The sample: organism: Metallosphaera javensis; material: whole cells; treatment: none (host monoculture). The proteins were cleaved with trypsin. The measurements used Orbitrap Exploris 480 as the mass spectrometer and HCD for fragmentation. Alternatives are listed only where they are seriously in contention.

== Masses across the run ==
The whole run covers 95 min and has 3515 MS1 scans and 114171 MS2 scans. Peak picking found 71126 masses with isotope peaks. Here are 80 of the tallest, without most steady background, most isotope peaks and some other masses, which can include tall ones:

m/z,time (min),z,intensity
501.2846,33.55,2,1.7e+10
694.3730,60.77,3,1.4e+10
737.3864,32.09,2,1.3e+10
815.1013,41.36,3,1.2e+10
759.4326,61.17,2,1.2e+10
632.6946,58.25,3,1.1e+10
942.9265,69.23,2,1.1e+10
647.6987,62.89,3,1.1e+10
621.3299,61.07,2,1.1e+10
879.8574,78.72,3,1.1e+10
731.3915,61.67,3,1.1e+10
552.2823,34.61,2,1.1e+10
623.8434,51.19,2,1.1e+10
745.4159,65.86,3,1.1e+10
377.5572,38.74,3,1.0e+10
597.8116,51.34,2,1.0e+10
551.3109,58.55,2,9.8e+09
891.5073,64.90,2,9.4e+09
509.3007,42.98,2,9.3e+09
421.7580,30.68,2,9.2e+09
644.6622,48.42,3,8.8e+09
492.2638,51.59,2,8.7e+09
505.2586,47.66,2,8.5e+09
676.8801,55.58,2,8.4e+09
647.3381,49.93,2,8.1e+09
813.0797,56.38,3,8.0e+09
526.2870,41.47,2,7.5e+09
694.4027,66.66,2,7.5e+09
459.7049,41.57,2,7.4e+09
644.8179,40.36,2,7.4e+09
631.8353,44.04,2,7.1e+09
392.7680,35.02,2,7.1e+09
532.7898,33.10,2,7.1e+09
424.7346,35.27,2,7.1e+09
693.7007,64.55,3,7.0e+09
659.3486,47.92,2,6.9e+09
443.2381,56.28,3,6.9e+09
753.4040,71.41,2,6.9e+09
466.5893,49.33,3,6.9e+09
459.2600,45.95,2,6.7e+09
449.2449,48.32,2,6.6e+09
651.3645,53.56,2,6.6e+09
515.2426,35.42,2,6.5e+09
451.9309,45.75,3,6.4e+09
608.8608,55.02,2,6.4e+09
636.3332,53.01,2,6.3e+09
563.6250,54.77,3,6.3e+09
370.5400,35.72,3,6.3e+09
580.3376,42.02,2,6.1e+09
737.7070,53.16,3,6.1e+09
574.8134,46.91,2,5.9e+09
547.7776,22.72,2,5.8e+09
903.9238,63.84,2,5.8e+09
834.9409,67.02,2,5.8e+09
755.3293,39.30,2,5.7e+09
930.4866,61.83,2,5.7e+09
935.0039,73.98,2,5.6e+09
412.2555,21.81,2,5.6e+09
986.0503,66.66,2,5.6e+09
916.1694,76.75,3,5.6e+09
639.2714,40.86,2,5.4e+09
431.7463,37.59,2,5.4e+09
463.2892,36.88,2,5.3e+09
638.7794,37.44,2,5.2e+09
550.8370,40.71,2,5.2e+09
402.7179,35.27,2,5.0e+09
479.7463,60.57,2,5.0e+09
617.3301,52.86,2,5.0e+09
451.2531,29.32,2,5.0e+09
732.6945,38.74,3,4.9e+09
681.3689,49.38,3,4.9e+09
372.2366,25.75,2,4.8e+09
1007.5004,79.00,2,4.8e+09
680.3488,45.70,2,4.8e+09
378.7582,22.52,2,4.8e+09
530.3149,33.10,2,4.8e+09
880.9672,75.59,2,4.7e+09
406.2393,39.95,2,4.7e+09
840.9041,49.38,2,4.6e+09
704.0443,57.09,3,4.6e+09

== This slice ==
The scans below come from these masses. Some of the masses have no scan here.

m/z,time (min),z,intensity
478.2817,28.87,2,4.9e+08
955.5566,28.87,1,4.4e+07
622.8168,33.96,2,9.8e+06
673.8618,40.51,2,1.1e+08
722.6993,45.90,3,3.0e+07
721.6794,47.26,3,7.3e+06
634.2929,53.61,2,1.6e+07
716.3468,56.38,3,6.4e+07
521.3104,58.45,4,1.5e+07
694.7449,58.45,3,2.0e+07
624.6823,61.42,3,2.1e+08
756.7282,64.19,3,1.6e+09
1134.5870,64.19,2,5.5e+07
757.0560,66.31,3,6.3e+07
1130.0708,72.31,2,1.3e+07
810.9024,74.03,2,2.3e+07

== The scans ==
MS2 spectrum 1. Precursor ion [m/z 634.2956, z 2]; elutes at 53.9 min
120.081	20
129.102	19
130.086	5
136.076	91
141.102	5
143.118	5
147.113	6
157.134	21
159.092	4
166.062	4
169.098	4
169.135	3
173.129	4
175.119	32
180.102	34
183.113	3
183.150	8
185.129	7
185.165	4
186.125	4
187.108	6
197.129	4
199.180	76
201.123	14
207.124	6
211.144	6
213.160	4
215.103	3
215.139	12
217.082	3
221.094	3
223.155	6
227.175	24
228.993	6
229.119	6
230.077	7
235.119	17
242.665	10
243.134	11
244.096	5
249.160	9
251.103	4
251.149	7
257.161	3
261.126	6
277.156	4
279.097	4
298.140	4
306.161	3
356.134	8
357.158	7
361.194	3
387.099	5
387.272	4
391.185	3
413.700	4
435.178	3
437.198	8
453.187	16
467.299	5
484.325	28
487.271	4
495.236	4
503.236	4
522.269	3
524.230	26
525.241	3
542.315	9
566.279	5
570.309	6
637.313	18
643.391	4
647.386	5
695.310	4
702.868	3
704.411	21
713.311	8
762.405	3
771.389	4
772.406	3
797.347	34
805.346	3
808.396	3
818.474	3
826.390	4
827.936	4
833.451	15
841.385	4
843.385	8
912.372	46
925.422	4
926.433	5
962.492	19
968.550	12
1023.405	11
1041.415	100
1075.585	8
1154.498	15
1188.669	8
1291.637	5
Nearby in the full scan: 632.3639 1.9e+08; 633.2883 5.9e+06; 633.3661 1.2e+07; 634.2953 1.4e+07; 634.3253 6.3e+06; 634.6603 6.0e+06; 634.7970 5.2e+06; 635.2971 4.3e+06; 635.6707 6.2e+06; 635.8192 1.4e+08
Top hit: LLEDC(cam)LSMMR (confidence 99%)
Fragment matches:
175.119 → y1+
199.180 → a2+
227.175 → b2+
306.161 → y2+
437.198 → y3+
524.230 → y4+
637.313 → y5+
797.347 → y6+
912.372 → y7+
1023.405 → y8-H2O+
1041.415 → y8+
1154.498 → y9+

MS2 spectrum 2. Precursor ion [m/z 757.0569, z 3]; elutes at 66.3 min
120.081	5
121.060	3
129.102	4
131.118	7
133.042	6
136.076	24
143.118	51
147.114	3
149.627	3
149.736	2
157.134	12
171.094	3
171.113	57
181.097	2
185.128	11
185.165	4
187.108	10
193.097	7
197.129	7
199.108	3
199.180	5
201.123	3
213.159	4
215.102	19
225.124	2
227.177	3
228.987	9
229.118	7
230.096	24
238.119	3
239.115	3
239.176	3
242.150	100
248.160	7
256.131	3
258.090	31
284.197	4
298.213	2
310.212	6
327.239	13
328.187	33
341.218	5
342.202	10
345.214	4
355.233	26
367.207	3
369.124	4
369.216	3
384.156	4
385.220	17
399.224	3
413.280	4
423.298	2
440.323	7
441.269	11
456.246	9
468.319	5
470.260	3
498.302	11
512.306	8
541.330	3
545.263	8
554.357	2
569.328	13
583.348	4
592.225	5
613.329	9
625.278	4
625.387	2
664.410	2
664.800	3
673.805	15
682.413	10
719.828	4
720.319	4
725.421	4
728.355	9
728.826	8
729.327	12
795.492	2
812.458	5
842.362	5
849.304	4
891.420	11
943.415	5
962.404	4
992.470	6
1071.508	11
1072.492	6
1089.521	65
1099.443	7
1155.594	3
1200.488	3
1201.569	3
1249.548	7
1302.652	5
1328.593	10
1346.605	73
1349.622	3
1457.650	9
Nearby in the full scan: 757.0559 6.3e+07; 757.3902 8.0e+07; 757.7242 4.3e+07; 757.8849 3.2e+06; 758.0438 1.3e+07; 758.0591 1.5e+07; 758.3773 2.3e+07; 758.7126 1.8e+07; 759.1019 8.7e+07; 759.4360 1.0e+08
Top hit: GLALIDVLQPC(cam)PTYN(deam)DIHTK (confidence 99%)
Fragment matches:
129.102 → y1-H2O+
133.042 → immonium C(cam)
136.076 → immonium Y
143.118 → a2+
147.114 → y1+
157.134 → int(LA-CO)
171.113 → b2+
181.097 → int(PT-H2O)
185.128 → int(LA)
185.165 → int(VL-CO)
187.108 → int(DV-CO)
199.108 → int(PT)
199.180 → int(LI-CO)
201.123 → int(ID-CO)
213.159 → int(VL)
215.102 → int(DV)
227.177 → int(LI)
229.118 → int(ID)
230.096 → int(PC(cam)-CO)
239.115 → int(HT)
242.150 → b3+
248.160 → y2+
258.090 → int(PC(cam))
298.213 → int(LAL)
327.239 → a4+
328.187 → int(IDV)
341.218 → int(VLQ)
342.202 → int(LID)
355.233 → b4+
367.207 → y3-H2O+
385.220 → y3+
440.323 → a5+
441.269 → int(LIDV)
456.246 → int(DVLQ)
468.319 → b5+
498.302 → y4+
545.263 → y9++
583.348 → b6+
592.225 → int(PTYN(deam)D)
613.329 → y5+
625.278 → y10++
664.800 → y11-H2O++
673.805 → y11++
682.413 → b7+
728.355 → y6+
728.826 → y12-H2O++
729.327 → y12-NH3++
795.492 → b8+
891.420 → y7+
992.470 → y8+
1071.508 → y9-H2O+
1072.492 → y9-NH3+
1089.521 → y9+
1249.548 → y10+
1328.593 → y11-H2O+
1346.605 → y11+

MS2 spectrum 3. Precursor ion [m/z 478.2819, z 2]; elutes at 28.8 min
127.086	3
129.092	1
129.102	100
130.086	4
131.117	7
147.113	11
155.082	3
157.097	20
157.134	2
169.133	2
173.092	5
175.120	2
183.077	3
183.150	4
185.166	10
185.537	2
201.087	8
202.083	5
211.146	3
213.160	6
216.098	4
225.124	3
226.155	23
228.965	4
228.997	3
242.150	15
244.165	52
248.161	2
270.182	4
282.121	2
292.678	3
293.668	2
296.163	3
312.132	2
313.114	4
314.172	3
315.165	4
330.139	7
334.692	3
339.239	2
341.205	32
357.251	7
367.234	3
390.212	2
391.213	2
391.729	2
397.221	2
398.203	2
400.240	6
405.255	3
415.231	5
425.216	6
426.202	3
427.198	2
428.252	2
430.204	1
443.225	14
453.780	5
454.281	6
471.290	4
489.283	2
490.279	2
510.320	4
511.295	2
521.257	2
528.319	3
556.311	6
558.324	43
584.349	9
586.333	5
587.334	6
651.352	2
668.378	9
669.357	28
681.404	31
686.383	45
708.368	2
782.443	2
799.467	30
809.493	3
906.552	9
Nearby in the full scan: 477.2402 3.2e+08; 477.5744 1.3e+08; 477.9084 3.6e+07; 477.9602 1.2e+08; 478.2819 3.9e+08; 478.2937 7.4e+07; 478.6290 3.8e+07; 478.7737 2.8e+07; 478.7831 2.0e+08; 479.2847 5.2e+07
Top hit: GVIQSNLPK (confidence 99%)
Fragment matches:
129.102 → a2+
130.086 → y1-NH3+
147.113 → y1+
157.097 → b2+
185.166 → int(VI-CO)
202.083 → int(SN)
213.160 → int(VI)
216.098 → int(QS)
226.155 → y2-H2O+
242.150 → int(IQ)
244.165 → y2+
270.182 → b3+
312.132 → int(QSN-H2O)
315.165 → int(SNL)
330.139 → int(QSN)
334.692 → y6-H2O++
339.239 → y3-H2O+
357.251 → y3+
400.240 → y7++
428.252 → int(VIQS)
443.225 → int(IQSN)
471.290 → y4+
558.324 → y5+
668.378 → y6-H2O+
669.357 → y6-NH3+
686.383 → y6+
782.443 → y7-NH3+
799.467 → y7+
Probably co-isolated: EAIVLPKPPSKPR/3 at m/z 477.96, with y1+ 175.120, b2+ 201.087, b3+ 314.172, y5+ 584.349, y6+ 681.404, y7+ 809.493, y8+ 906.552

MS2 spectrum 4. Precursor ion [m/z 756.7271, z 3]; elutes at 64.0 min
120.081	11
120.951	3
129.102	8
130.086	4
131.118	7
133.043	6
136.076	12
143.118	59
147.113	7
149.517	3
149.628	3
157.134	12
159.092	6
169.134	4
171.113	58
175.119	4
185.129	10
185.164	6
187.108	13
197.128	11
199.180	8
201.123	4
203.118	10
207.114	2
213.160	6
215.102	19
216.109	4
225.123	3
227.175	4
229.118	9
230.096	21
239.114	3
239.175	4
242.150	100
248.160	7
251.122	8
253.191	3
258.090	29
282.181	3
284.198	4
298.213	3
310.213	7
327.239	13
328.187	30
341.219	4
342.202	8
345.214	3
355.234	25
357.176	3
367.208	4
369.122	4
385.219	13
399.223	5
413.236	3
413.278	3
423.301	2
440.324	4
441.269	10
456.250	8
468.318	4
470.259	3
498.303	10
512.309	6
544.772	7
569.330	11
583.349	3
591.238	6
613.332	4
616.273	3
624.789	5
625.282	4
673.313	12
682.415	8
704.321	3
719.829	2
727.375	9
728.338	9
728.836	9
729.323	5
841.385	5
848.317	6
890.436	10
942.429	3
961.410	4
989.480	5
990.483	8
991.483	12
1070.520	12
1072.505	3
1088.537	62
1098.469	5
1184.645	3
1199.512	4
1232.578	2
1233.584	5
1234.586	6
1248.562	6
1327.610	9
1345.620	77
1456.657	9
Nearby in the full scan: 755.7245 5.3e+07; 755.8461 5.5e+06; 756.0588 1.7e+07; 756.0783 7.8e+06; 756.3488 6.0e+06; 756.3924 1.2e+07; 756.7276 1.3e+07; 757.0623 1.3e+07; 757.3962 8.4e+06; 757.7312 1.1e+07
Against scan 2, the neutral mass is about 0.99 Da lighter. Recurring here: that scan's b5+, b6+, b7+, y1+, y2+, y3+, y4+ and y5+. Moved by the same mass, divided by the ion's charge: that scan's y6+ to 727.375, y7+ to 890.436, y8+ to 991.483, y9+ to 1088.537, y9++ to 544.772.
Top hit: GLALIDVLQPC(cam)PTYNDIHTK (confidence 99%)
Fragment matches:
129.102 → y1-H2O+
130.086 → y1-NH3+
133.043 → immonium C(cam)
136.076 → immonium Y
143.118 → a2+
147.113 → y1+
157.134 → int(LA-CO)
171.113 → b2+
185.129 → int(LA)
185.164 → int(VL-CO)
187.108 → int(DV-CO)
199.180 → int(LI-CO)
201.123 → int(ID-CO)
213.160 → int(VL)
215.102 → int(DV)
227.175 → int(LI)
229.118 → int(ID)
230.096 → int(PC(cam)-CO)
239.114 → int(HT)
242.150 → b3+
248.160 → y2+
258.090 → int(PC(cam))
298.213 → int(LAL)
327.239 → a4+
328.187 → int(IDV)
341.219 → int(VLQ)
342.202 → int(LID)
355.234 → b4+
367.208 → y3-H2O+
385.219 → y3+
413.236 → int(ALID)
440.324 → a5+
441.269 → int(LIDV)
468.318 → b5+
498.303 → y4+
544.772 → y9++
583.349 → b6+
591.238 → int(PTYND)
613.332 → y5+
616.273 → y10-NH3++
624.789 → y10++
673.313 → y11++
682.415 → b7+
704.321 → int(PTYNDI)
727.375 → y6+
728.338 → y12-H2O++
728.836 → y12-NH3++
890.436 → y7+
991.483 → y8+
1070.520 → y9-H2O+
1088.537 → y9+
1248.562 → y10+
1327.610 → y11-H2O+
1345.620 → y11+
1456.657 → y12-NH3+

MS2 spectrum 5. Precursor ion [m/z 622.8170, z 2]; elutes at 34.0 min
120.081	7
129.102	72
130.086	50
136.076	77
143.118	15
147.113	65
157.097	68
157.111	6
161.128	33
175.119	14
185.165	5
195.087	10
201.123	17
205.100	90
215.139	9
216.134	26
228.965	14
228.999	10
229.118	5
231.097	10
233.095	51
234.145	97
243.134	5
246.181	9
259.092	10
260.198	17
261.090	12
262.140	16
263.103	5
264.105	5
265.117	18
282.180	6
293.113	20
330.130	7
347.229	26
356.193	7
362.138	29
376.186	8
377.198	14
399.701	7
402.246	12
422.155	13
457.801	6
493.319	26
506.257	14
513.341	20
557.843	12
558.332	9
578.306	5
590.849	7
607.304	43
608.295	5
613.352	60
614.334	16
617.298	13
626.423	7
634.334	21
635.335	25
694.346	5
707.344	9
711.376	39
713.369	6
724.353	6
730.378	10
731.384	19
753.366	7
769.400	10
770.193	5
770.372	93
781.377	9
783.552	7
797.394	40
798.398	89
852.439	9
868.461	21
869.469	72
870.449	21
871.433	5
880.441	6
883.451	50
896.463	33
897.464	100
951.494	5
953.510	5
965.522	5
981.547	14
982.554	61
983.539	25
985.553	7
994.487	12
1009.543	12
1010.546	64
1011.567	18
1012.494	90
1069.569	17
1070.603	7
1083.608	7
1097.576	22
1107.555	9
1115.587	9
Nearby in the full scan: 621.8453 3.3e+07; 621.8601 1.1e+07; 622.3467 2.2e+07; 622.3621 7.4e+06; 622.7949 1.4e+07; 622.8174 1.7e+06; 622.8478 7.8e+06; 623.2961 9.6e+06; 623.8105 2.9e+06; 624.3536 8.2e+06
Top hit: HGVNLGEYIDK (confidence 90%)
Fragment matches:
129.102 → y1-H2O+
130.086 → y1-NH3+
136.076 → immonium Y
147.113 → y1+
195.087 → b2+
262.140 → y2+
578.306 → b6+
707.344 → b7+
724.353 → y6+
951.494 → y8+
1107.555 → y10+
Probably co-isolated: TMELYTETTR/2 at m/z 622.79, with y1+ 175.119, b2+ 233.095, b3+ 362.138, y4+ 506.257, y5+ 607.304, y6+ 770.372, y7+ 883.451, y8+ 1012.494

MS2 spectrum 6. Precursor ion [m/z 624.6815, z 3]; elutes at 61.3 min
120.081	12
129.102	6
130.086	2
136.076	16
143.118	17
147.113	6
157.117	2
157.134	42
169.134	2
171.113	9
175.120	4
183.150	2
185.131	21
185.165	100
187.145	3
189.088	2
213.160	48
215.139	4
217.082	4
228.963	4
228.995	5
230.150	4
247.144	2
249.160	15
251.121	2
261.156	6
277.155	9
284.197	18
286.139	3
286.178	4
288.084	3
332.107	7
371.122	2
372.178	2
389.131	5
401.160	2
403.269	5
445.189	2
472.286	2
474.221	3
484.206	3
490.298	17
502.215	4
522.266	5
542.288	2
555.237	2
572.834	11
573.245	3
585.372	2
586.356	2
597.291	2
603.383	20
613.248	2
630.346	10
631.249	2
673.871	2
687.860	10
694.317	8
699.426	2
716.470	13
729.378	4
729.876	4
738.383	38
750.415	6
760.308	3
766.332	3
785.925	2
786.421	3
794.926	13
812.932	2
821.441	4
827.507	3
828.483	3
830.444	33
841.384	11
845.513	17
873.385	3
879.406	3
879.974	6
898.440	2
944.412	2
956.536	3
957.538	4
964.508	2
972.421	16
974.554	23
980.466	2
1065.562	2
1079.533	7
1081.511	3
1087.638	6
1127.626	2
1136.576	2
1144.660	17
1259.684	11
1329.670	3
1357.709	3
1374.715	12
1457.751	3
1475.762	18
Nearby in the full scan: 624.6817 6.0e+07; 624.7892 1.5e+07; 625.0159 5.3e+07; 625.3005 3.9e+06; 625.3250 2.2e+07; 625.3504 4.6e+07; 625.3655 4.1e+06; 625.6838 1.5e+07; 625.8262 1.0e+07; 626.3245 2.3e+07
Top hit: IVAITDDGLEE(me)VLSK(me)NK (confidence 50%); else other (confidence 50%)
Fragment matches:
129.102 → y1-H2O+
130.086 → y1-NH3+
143.118 → int(VA-CO)
147.113 → y1+
171.113 → int(VA)
185.165 → a2+
187.145 → int(IT-CO)
189.088 → int(TD-CO)
213.160 → b2+
215.139 → int(IT)
217.082 → int(TD)
230.150 → int(SK(me))
261.156 → y2+
284.197 → b3+
286.139 → int(DGL)
286.178 → int(AIT)
288.084 → int(DDG)
332.107 → int(TDD)
372.178 → int(EE(me)V)
389.131 → int(TDDG)
403.269 → y3+
472.286 → y4-H2O+
490.298 → y4+
572.834 → y10++
585.372 → y5-H2O+
586.356 → y5-NH3+
603.383 → y5+
630.346 → y11++
687.860 → y12++
729.378 → y13-H2O++
729.876 → y13-NH3++
738.383 → y13++
785.925 → y14-H2O++
786.421 → y14-NH3++
794.926 → y14++
821.441 → y15-H2O++
827.507 → y7-H2O+
828.483 → y7-NH3+
830.444 → y15++
845.513 → y7+
879.974 → y16++
956.536 → y8-H2O+
974.554 → y8+
1087.638 → y9+
1127.626 → y10-NH3+
1144.660 → y10+
1259.684 → y11+
1374.715 → y12+
1457.751 → y13-H2O+
1475.762 → y13+

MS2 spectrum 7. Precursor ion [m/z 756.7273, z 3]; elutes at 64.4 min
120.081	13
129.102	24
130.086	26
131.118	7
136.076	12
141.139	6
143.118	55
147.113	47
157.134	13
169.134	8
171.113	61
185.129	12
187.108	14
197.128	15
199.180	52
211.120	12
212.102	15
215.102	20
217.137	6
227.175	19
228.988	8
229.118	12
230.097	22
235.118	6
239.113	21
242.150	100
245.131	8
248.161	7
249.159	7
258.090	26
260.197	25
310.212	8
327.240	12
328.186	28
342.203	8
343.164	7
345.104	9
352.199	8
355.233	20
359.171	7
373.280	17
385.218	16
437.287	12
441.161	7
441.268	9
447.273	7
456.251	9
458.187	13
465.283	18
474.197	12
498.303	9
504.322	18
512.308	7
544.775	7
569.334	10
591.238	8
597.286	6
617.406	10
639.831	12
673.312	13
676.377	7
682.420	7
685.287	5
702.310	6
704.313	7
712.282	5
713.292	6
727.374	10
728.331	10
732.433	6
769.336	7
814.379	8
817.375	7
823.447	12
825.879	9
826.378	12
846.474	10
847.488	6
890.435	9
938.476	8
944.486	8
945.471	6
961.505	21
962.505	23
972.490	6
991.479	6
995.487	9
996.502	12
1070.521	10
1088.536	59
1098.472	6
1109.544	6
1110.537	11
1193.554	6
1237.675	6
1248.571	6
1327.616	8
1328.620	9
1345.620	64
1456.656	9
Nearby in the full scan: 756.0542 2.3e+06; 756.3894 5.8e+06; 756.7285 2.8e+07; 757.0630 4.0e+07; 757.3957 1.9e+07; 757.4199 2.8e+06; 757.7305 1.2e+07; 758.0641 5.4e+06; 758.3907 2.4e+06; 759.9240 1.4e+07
Same precursor as scan 4 and at about the same time. Shared peaks include scan 4's y6+, y7+, y8+, y9+, y9++, y10+, y11+ and y11++.
Top hit: GLALIDVLQPC(cam)PTYNDIHTK (confidence 99%)
Fragment matches:
129.102 → y1-H2O+
130.086 → y1-NH3+
136.076 → immonium Y
143.118 → a2+
147.113 → y1+
157.134 → int(LA-CO)
171.113 → b2+
185.129 → int(LA)
187.108 → int(DV-CO)
199.180 → int(LI-CO)
211.120 → int(HT-CO)
215.102 → int(DV)
227.175 → int(LI)
229.118 → int(ID)
230.097 → int(PC(cam)-CO)
239.113 → int(HT)
242.150 → b3+
248.161 → y2+
258.090 → int(PC(cam))
327.240 → a4+
328.186 → int(IDV)
342.203 → int(LID)
343.164 → int(NDI)
352.199 → int(IHT)
355.233 → b4+
385.218 → y3+
441.268 → int(LIDV)
498.303 → y4+
544.775 → y9++
591.238 → int(PTYND)
673.312 → y11++
682.420 → b7+
727.374 → y6+
728.331 → y12-H2O++
890.435 → y7+
991.479 → y8+
1070.521 → y9-H2O+
1088.536 → y9+
1248.571 → y10+
1327.616 → y11-H2O+
1328.620 → y11-H2O+ isotope
1345.620 → y11+
1456.656 → y12-NH3+

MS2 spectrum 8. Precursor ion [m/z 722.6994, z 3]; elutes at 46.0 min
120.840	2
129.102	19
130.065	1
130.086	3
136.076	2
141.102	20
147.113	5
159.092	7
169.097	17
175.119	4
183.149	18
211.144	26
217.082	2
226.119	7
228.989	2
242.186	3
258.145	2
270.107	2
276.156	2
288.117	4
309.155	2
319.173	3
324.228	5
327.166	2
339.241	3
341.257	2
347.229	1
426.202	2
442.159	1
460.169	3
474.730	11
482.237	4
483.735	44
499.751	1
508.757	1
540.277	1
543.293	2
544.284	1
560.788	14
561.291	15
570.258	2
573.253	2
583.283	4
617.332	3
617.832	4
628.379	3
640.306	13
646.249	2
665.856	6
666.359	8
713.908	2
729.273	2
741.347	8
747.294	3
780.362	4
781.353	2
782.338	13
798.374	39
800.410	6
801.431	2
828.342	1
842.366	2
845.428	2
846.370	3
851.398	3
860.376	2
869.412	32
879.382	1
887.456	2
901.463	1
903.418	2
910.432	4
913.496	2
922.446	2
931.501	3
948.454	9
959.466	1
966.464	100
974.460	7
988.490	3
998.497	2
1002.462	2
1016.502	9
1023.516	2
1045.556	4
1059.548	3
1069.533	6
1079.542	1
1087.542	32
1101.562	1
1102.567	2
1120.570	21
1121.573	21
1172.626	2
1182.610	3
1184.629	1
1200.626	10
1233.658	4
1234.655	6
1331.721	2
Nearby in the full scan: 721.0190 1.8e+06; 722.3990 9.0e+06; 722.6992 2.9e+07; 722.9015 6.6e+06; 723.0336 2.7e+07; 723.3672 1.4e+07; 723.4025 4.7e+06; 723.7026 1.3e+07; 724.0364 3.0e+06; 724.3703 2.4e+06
Top hit: IKVTWGDSEAIPAGTGTYGSR (confidence 99%)
Fragment matches:
136.076 → immonium Y
141.102 → int(PA-CO)
159.092 → immonium W
169.097 → int(PA)
175.119 → y1+
217.082 → int(SE)
226.119 → int(PAG)
242.186 → b2+
270.107 → int(SEA-H2O)
288.117 → int(SEA)
319.173 → y3+
324.228 → b3-NH3+
327.166 → int(PAGT)
341.257 → b3+
426.202 → y9-H2O++
474.730 → y10-H2O++
482.237 → y4+
483.735 → y10++
499.751 → b9-H2O++
508.757 → b9++
540.277 → y11++
583.283 → y5+
628.379 → b5+
640.306 → y6+
741.347 → y7+
780.362 → y8-H2O+
781.353 → y8-NH3+
798.374 → y8+
851.398 → y9-H2O+
869.412 → y9+
887.456 → b8+
948.454 → y10-H2O+
966.464 → y10+
998.497 → b9-H2O+
1016.502 → b9+
1059.548 → a10+
1069.533 → b10-H2O+
1079.542 → y11+
1087.542 → b10+
1172.626 → a11+
1182.610 → b11-H2O+
1200.626 → b11+
Probably co-isolated: IPLPLKPDMYEK/2 at m/z 722.40, with y1+ 147.113, b2+ 211.144, y2+ 276.156, y4+ 570.258, y6+ 782.338, y7+ 910.432, y8+ 1023.516, y9+ 1120.570, y10+ 1233.658

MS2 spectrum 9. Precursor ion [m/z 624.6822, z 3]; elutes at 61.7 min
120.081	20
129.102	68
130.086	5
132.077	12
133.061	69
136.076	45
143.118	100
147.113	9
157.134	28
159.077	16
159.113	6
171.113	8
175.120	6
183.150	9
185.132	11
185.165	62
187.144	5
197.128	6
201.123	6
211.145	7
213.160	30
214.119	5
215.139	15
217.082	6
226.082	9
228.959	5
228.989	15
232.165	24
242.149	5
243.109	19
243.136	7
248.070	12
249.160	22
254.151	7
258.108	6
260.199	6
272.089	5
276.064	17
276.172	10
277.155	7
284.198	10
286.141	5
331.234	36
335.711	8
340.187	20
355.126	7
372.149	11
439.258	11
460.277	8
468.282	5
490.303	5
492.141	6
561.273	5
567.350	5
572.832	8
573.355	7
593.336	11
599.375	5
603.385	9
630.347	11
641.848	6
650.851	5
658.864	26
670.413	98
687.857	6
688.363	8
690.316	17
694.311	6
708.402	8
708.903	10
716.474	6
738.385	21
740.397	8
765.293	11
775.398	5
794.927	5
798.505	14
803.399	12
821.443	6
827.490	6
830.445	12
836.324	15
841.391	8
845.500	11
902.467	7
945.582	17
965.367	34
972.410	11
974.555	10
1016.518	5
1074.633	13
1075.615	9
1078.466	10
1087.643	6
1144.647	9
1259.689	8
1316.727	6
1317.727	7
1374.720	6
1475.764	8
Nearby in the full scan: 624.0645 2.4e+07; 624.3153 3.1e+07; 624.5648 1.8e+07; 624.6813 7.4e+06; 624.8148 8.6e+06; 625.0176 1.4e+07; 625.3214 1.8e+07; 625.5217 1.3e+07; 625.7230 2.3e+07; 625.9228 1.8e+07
Top hit: IVAITDDGLEE(me)VLSK(me)NK (confidence 70%); else other (confidence 30%)
Fragment matches:
129.102 → y1-H2O+
130.086 → y1-NH3+
147.113 → y1+
185.165 → a2+
213.160 → b2+
284.198 → b3+
490.303 → y4+
572.832 → y10++
603.385 → y5+
630.347 → y11++
687.857 → y12++
688.363 → y12++ isotope
738.385 → y13++
794.927 → y14++
821.443 → y15-H2O++
830.445 → y15++
974.555 → y8+
1087.643 → y9+
1259.689 → y11+
1374.720 → y12+
1475.764 → y13+

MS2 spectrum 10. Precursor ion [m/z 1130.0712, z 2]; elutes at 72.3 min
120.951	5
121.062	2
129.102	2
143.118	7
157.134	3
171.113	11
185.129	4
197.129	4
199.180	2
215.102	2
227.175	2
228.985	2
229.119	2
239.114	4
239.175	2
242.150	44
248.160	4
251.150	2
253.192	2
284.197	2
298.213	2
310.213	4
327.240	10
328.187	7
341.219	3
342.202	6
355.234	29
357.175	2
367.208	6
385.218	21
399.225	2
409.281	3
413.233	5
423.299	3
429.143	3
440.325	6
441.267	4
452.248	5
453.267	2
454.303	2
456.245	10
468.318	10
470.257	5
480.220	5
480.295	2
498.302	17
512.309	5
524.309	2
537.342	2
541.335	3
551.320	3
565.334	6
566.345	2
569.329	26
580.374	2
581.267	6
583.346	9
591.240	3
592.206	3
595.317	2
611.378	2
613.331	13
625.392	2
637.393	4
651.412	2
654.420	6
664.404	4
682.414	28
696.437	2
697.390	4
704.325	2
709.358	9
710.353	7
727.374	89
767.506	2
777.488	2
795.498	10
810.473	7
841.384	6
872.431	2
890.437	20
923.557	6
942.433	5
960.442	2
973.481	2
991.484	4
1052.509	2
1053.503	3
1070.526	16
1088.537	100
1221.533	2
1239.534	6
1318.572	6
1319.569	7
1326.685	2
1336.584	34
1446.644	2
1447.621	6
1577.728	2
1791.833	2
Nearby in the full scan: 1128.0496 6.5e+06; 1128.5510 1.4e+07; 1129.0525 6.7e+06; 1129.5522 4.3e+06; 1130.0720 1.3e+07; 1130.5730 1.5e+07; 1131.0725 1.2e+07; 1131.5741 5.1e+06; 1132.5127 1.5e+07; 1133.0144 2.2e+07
Against scan 4, the neutral mass is about 9.03 Da lighter. Shared peaks include that scan's y2+, y3+, y4+, y5+, y6+, y7+, y8+ and y9+. Moved by the same mass: that scan's y10+ to 1239.534, y11+ to 1336.584.
Top hit: GLALIDVLQPC(triox)PTYNDIHTK (confidence 90%)
Fragment matches:
129.102 → y1-H2O+
143.118 → a2+
157.134 → int(LA-CO)
171.113 → b2+
185.129 → int(LA)
199.180 → int(LI-CO)
215.102 → int(DV)
227.175 → int(LI)
229.119 → int(ID)
239.114 → int(HT)
242.150 → b3+
248.160 → y2+
251.150 → int(IH)
298.213 → int(LAL)
327.240 → a4+
328.187 → int(IDV)
341.219 → int(VLQ)
342.202 → int(LID)
355.234 → b4+
367.208 → y3-H2O+
385.218 → y3+
440.325 → a5+
441.267 → int(LIDV)
456.245 → int(DVLQ)
468.318 → b5+
480.220 → int(NDIH)
480.295 → y4-H2O+
498.302 → y4+
565.334 → b6-H2O+
583.346 → b6+
591.240 → int(PTYND)
595.317 → y5-H2O+
613.331 → y5+
654.420 → a7+
664.404 → b7-H2O+
682.414 → b7+
704.325 → int(PTYNDI)
709.358 → y6-H2O+
710.353 → y6-NH3+
727.374 → y6+
767.506 → a8+
777.488 → b8-H2O+
795.498 → b8+
872.431 → y7-H2O+
890.437 → y7+
923.557 → b9+
973.481 → y8-H2O+
991.484 → y8+
1070.526 → y9-H2O+
1088.537 → y9+
1239.534 → y10+
1318.572 → y11-H2O+
1319.569 → y11-NH3+
1336.584 → y11+
1446.644 → y12-H2O+
1447.621 → y12-NH3+
1577.728 → y13+
1791.833 → y15+

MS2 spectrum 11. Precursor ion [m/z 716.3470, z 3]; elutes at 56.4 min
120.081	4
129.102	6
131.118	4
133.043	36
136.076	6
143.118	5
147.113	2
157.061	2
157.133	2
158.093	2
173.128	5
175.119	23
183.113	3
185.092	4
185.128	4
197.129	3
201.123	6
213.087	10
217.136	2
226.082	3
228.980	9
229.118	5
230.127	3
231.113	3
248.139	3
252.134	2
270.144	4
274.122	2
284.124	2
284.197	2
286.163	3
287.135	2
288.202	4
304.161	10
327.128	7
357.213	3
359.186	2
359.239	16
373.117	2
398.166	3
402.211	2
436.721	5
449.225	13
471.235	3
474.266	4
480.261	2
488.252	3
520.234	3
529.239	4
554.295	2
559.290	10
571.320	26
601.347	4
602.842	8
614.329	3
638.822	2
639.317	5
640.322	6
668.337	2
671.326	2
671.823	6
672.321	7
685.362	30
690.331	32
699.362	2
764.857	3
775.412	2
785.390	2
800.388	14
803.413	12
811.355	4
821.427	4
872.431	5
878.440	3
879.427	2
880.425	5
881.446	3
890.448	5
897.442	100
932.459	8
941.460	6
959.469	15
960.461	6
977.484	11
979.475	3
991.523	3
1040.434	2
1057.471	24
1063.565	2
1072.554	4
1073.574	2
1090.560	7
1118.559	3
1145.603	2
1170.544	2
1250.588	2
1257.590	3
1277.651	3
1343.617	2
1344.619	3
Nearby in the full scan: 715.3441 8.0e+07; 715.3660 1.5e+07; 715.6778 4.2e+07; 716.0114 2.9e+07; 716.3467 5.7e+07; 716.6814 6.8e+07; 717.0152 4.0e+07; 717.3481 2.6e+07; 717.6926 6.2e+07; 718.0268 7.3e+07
Top hit: no confident match

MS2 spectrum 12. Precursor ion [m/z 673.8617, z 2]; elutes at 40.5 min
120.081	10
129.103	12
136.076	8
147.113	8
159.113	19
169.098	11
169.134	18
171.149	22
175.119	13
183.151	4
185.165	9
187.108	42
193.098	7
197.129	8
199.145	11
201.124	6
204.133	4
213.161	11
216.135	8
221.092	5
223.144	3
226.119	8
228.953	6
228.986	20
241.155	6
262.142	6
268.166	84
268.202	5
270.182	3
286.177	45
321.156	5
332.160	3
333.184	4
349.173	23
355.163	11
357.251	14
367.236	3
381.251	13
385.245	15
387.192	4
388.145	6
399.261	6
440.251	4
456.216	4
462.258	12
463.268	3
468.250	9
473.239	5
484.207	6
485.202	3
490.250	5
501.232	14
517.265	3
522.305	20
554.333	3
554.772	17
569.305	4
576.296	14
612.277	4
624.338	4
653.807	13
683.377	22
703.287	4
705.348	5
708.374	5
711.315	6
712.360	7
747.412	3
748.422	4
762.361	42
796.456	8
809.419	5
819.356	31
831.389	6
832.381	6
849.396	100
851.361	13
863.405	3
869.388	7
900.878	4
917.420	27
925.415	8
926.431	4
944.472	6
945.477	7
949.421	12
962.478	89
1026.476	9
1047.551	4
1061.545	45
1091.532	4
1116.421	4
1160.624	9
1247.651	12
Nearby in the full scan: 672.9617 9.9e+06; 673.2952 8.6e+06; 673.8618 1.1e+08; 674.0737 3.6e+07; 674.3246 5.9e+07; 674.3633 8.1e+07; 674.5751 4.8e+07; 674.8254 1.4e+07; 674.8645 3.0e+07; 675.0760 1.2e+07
Top hit: not identified

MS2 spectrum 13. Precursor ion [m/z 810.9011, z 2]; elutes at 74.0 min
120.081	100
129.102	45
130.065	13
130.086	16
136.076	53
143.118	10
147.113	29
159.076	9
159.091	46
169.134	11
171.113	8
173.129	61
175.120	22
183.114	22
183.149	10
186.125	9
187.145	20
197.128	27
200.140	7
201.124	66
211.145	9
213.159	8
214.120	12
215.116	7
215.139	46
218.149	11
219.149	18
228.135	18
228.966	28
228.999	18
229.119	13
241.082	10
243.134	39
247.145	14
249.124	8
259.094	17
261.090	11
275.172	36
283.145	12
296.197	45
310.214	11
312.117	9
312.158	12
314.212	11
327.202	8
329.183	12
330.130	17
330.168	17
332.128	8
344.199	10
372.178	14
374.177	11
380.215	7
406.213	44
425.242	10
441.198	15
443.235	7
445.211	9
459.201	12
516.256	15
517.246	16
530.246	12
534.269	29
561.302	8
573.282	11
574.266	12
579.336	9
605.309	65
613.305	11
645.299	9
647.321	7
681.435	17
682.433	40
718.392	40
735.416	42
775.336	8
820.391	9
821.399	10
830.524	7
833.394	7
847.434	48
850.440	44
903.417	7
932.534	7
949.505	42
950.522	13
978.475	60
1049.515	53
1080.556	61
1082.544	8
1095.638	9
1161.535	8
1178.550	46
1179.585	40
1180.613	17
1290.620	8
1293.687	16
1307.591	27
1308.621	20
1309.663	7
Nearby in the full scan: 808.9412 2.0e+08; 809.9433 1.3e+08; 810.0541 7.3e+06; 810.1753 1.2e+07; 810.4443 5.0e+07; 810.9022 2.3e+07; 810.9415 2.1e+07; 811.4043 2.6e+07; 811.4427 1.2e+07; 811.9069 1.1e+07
Top hit: LSLEEAMELAQMGAK (confidence 99%)
Fragment matches:
129.102 → y1-H2O+
130.086 → y1-NH3+
147.113 → y1+
173.129 → a2+
183.114 → b2-H2O+
200.140 → y2-H2O+
201.124 → b2+
218.149 → y2+
275.172 → y3+
296.197 → b3-H2O+
312.117 → int(EEA-H2O)
312.158 → int(SLE-H2O)
314.212 → b3+
330.130 → int(EEA)
330.168 → int(SLE)
332.128 → int(EAM)
372.178 → int(LEE)
374.177 → int(MEL)
406.213 → y4+
425.242 → b4-H2O+
445.211 → int(AMEL)
516.256 → y10-H2O++
517.246 → y5-NH3+
534.269 → y5+
605.309 → y6+
645.299 → y12-H2O++
718.392 → y7+
847.434 → y8+
903.417 → b8+
978.475 → y9+
1049.515 → y10+
1161.535 → y11-NH3+
1178.550 → y11+
1307.591 → y12+

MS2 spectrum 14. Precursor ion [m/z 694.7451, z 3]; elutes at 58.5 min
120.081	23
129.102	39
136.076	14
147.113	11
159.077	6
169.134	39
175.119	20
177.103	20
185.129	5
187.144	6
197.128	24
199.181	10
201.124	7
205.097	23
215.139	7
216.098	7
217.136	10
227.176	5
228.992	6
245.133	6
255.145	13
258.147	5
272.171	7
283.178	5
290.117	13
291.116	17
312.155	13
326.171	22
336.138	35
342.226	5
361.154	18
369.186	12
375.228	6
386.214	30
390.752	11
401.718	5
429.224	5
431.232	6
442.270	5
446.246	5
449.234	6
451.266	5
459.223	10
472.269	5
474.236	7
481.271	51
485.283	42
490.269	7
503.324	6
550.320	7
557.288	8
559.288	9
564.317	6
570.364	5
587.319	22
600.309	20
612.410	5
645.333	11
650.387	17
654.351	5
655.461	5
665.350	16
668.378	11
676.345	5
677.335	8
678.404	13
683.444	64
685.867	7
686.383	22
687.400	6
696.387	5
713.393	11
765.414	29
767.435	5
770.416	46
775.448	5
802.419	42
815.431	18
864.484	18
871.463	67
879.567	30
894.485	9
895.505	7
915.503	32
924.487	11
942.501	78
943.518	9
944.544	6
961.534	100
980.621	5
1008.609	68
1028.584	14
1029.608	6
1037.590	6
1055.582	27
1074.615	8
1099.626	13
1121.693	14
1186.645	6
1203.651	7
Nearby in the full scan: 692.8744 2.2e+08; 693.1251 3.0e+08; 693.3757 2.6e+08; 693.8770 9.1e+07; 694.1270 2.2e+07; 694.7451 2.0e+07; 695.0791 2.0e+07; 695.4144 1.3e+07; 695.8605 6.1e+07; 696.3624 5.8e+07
Top hit: KLLLSGAPVEIPVDFKVEK (confidence 99%)
Fragment matches:
120.081 → immonium F
129.102 → y1-H2O+
147.113 → y1+
169.134 → b3-H2O++
216.098 → int(SGA)
258.147 → y2-H2O+
312.155 → int(PVD)
326.171 → int(PVE)
342.226 → b7++
375.228 → y3+
390.752 → b8++
459.223 → int(PVDF)
472.269 → y8-H2O++
481.271 → y8++
490.269 → int(VDFK)
503.324 → y4+
612.410 → b6+
650.387 → y5+
683.444 → b7+
686.383 → int(PVDFKV)
765.414 → y6+
864.484 → y7+
879.567 → b9+
943.518 → y8-H2O+
961.534 → y8+
1008.609 → b10+
1074.615 → y9+
1121.693 → b11+
1186.645 → y10-NH3+
1203.651 → y10+
Probably co-isolated: TGMALLHTLFER/2 at m/z 694.87, with b2+ 159.077, y1+ 175.119, b3+ 290.117, b4+ 361.154, b5+ 474.236, y4+ 564.317, b6+ 587.319, y6+ 802.419, y7+ 915.503, y8+ 1028.584, y9+ 1099.626

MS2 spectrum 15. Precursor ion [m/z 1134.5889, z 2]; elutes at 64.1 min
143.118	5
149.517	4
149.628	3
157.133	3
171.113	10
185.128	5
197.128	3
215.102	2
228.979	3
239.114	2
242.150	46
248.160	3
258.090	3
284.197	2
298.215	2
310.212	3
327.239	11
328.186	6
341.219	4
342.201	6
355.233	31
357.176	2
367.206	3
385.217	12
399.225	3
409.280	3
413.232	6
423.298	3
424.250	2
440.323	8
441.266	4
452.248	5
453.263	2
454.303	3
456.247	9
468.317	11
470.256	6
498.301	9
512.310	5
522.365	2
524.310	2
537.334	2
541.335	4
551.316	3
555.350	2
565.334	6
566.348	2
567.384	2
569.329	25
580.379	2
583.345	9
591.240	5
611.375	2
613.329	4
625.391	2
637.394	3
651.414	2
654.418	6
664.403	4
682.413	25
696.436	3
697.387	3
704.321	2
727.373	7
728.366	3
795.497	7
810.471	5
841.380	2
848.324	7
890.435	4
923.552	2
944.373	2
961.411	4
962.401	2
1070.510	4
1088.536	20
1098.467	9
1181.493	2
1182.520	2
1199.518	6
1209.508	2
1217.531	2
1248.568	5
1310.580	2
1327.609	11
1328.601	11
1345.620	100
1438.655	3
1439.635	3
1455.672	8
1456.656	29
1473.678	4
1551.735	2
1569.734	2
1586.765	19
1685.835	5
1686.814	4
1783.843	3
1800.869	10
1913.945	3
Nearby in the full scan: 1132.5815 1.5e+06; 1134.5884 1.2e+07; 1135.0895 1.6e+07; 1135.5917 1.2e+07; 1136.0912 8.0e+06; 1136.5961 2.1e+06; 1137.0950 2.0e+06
The same neutral mass as scan 7, at another charge and at about the same time. Shared peaks include scan 7's y2+, y3+, y4+, y6+, y7+, y9+, y10+ and y11+.
Top hit: GLALIDVLQPC(cam)PTYNDIHTK (confidence 99%)
Fragment matches:
143.118 → a2+
157.133 → int(LA-CO)
171.113 → b2+
185.128 → int(LA)
215.102 → int(DV)
239.114 → int(HT)
242.150 → b3+
248.160 → y2+
258.090 → int(PC(cam))
298.215 → int(LAL)
327.239 → a4+
328.186 → int(IDV)
341.219 → int(VLQ)
342.201 → int(LID)
355.233 → b4+
367.206 → y3-H2O+
385.217 → y3+
440.323 → a5+
456.247 → int(DVLQ)
468.317 → b5+
498.301 → y4+
555.350 → a6+
565.334 → b6-H2O+
583.345 → b6+
591.240 → int(PTYND)
613.329 → y5+
654.418 → a7+
664.403 → b7-H2O+
682.413 → b7+
704.321 → int(PTYNDI)
727.373 → y6+
795.497 → b8+
890.435 → y7+
923.552 → b9+
1088.536 → y9+
1248.568 → y10+
1327.609 → y11-H2O+
1328.601 → y11-NH3+
1345.620 → y11+
1455.672 → y12-H2O+
1456.656 → y12-NH3+
1473.678 → y12+
1569.734 → y13-NH3+
1586.765 → y13+
1685.835 → y14+
1783.843 → y15-NH3+
1800.869 → y15+
1913.945 → y16+

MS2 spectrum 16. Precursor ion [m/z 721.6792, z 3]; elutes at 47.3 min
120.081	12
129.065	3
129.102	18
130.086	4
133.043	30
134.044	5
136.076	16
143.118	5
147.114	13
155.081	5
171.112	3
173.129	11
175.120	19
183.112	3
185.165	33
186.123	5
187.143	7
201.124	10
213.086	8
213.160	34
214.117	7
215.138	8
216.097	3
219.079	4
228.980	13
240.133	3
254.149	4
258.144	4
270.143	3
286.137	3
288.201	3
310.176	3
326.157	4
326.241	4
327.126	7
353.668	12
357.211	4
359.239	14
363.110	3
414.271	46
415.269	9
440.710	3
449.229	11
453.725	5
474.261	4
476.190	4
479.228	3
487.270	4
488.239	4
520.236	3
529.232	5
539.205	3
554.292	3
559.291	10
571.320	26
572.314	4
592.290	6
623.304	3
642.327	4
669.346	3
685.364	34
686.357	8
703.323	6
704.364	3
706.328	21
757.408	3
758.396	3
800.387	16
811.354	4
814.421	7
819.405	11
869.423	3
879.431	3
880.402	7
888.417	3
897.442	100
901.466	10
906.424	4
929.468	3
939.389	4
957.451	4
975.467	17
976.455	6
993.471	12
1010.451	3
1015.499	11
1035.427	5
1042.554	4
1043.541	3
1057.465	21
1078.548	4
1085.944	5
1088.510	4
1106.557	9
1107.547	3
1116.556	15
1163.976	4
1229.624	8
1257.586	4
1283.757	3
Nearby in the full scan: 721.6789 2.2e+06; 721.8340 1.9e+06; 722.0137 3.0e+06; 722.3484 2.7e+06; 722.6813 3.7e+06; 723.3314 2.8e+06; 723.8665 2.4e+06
Top hit: unassigned

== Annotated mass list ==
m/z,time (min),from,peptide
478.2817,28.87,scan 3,GVIQSNLPK
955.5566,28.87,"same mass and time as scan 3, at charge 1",GVIQSNLPK
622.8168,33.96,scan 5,HGVNLGEYIDK
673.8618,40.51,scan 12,not assigned
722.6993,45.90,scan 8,IKVTWGDSEAIPAGTGTYGSR
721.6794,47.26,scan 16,not assigned
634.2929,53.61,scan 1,LLEDC(cam)LSMMR
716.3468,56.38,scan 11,not assigned
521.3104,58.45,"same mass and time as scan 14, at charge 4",KLLLSGAPVEIPVDFKVEK
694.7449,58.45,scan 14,KLLLSGAPVEIPVDFKVEK
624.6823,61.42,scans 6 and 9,IVAITDDGLEE(me)VLSK(me)NK (uncertain)
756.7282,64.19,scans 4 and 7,GLALIDVLQPC(cam)PTYNDIHTK
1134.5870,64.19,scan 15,GLALIDVLQPC(cam)PTYNDIHTK
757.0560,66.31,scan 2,GLALIDVLQPC(cam)PTYN(deam)DIHTK
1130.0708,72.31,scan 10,GLALIDVLQPC(triox)PTYNDIHTK
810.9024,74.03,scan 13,LSLEEAMELAQMGAK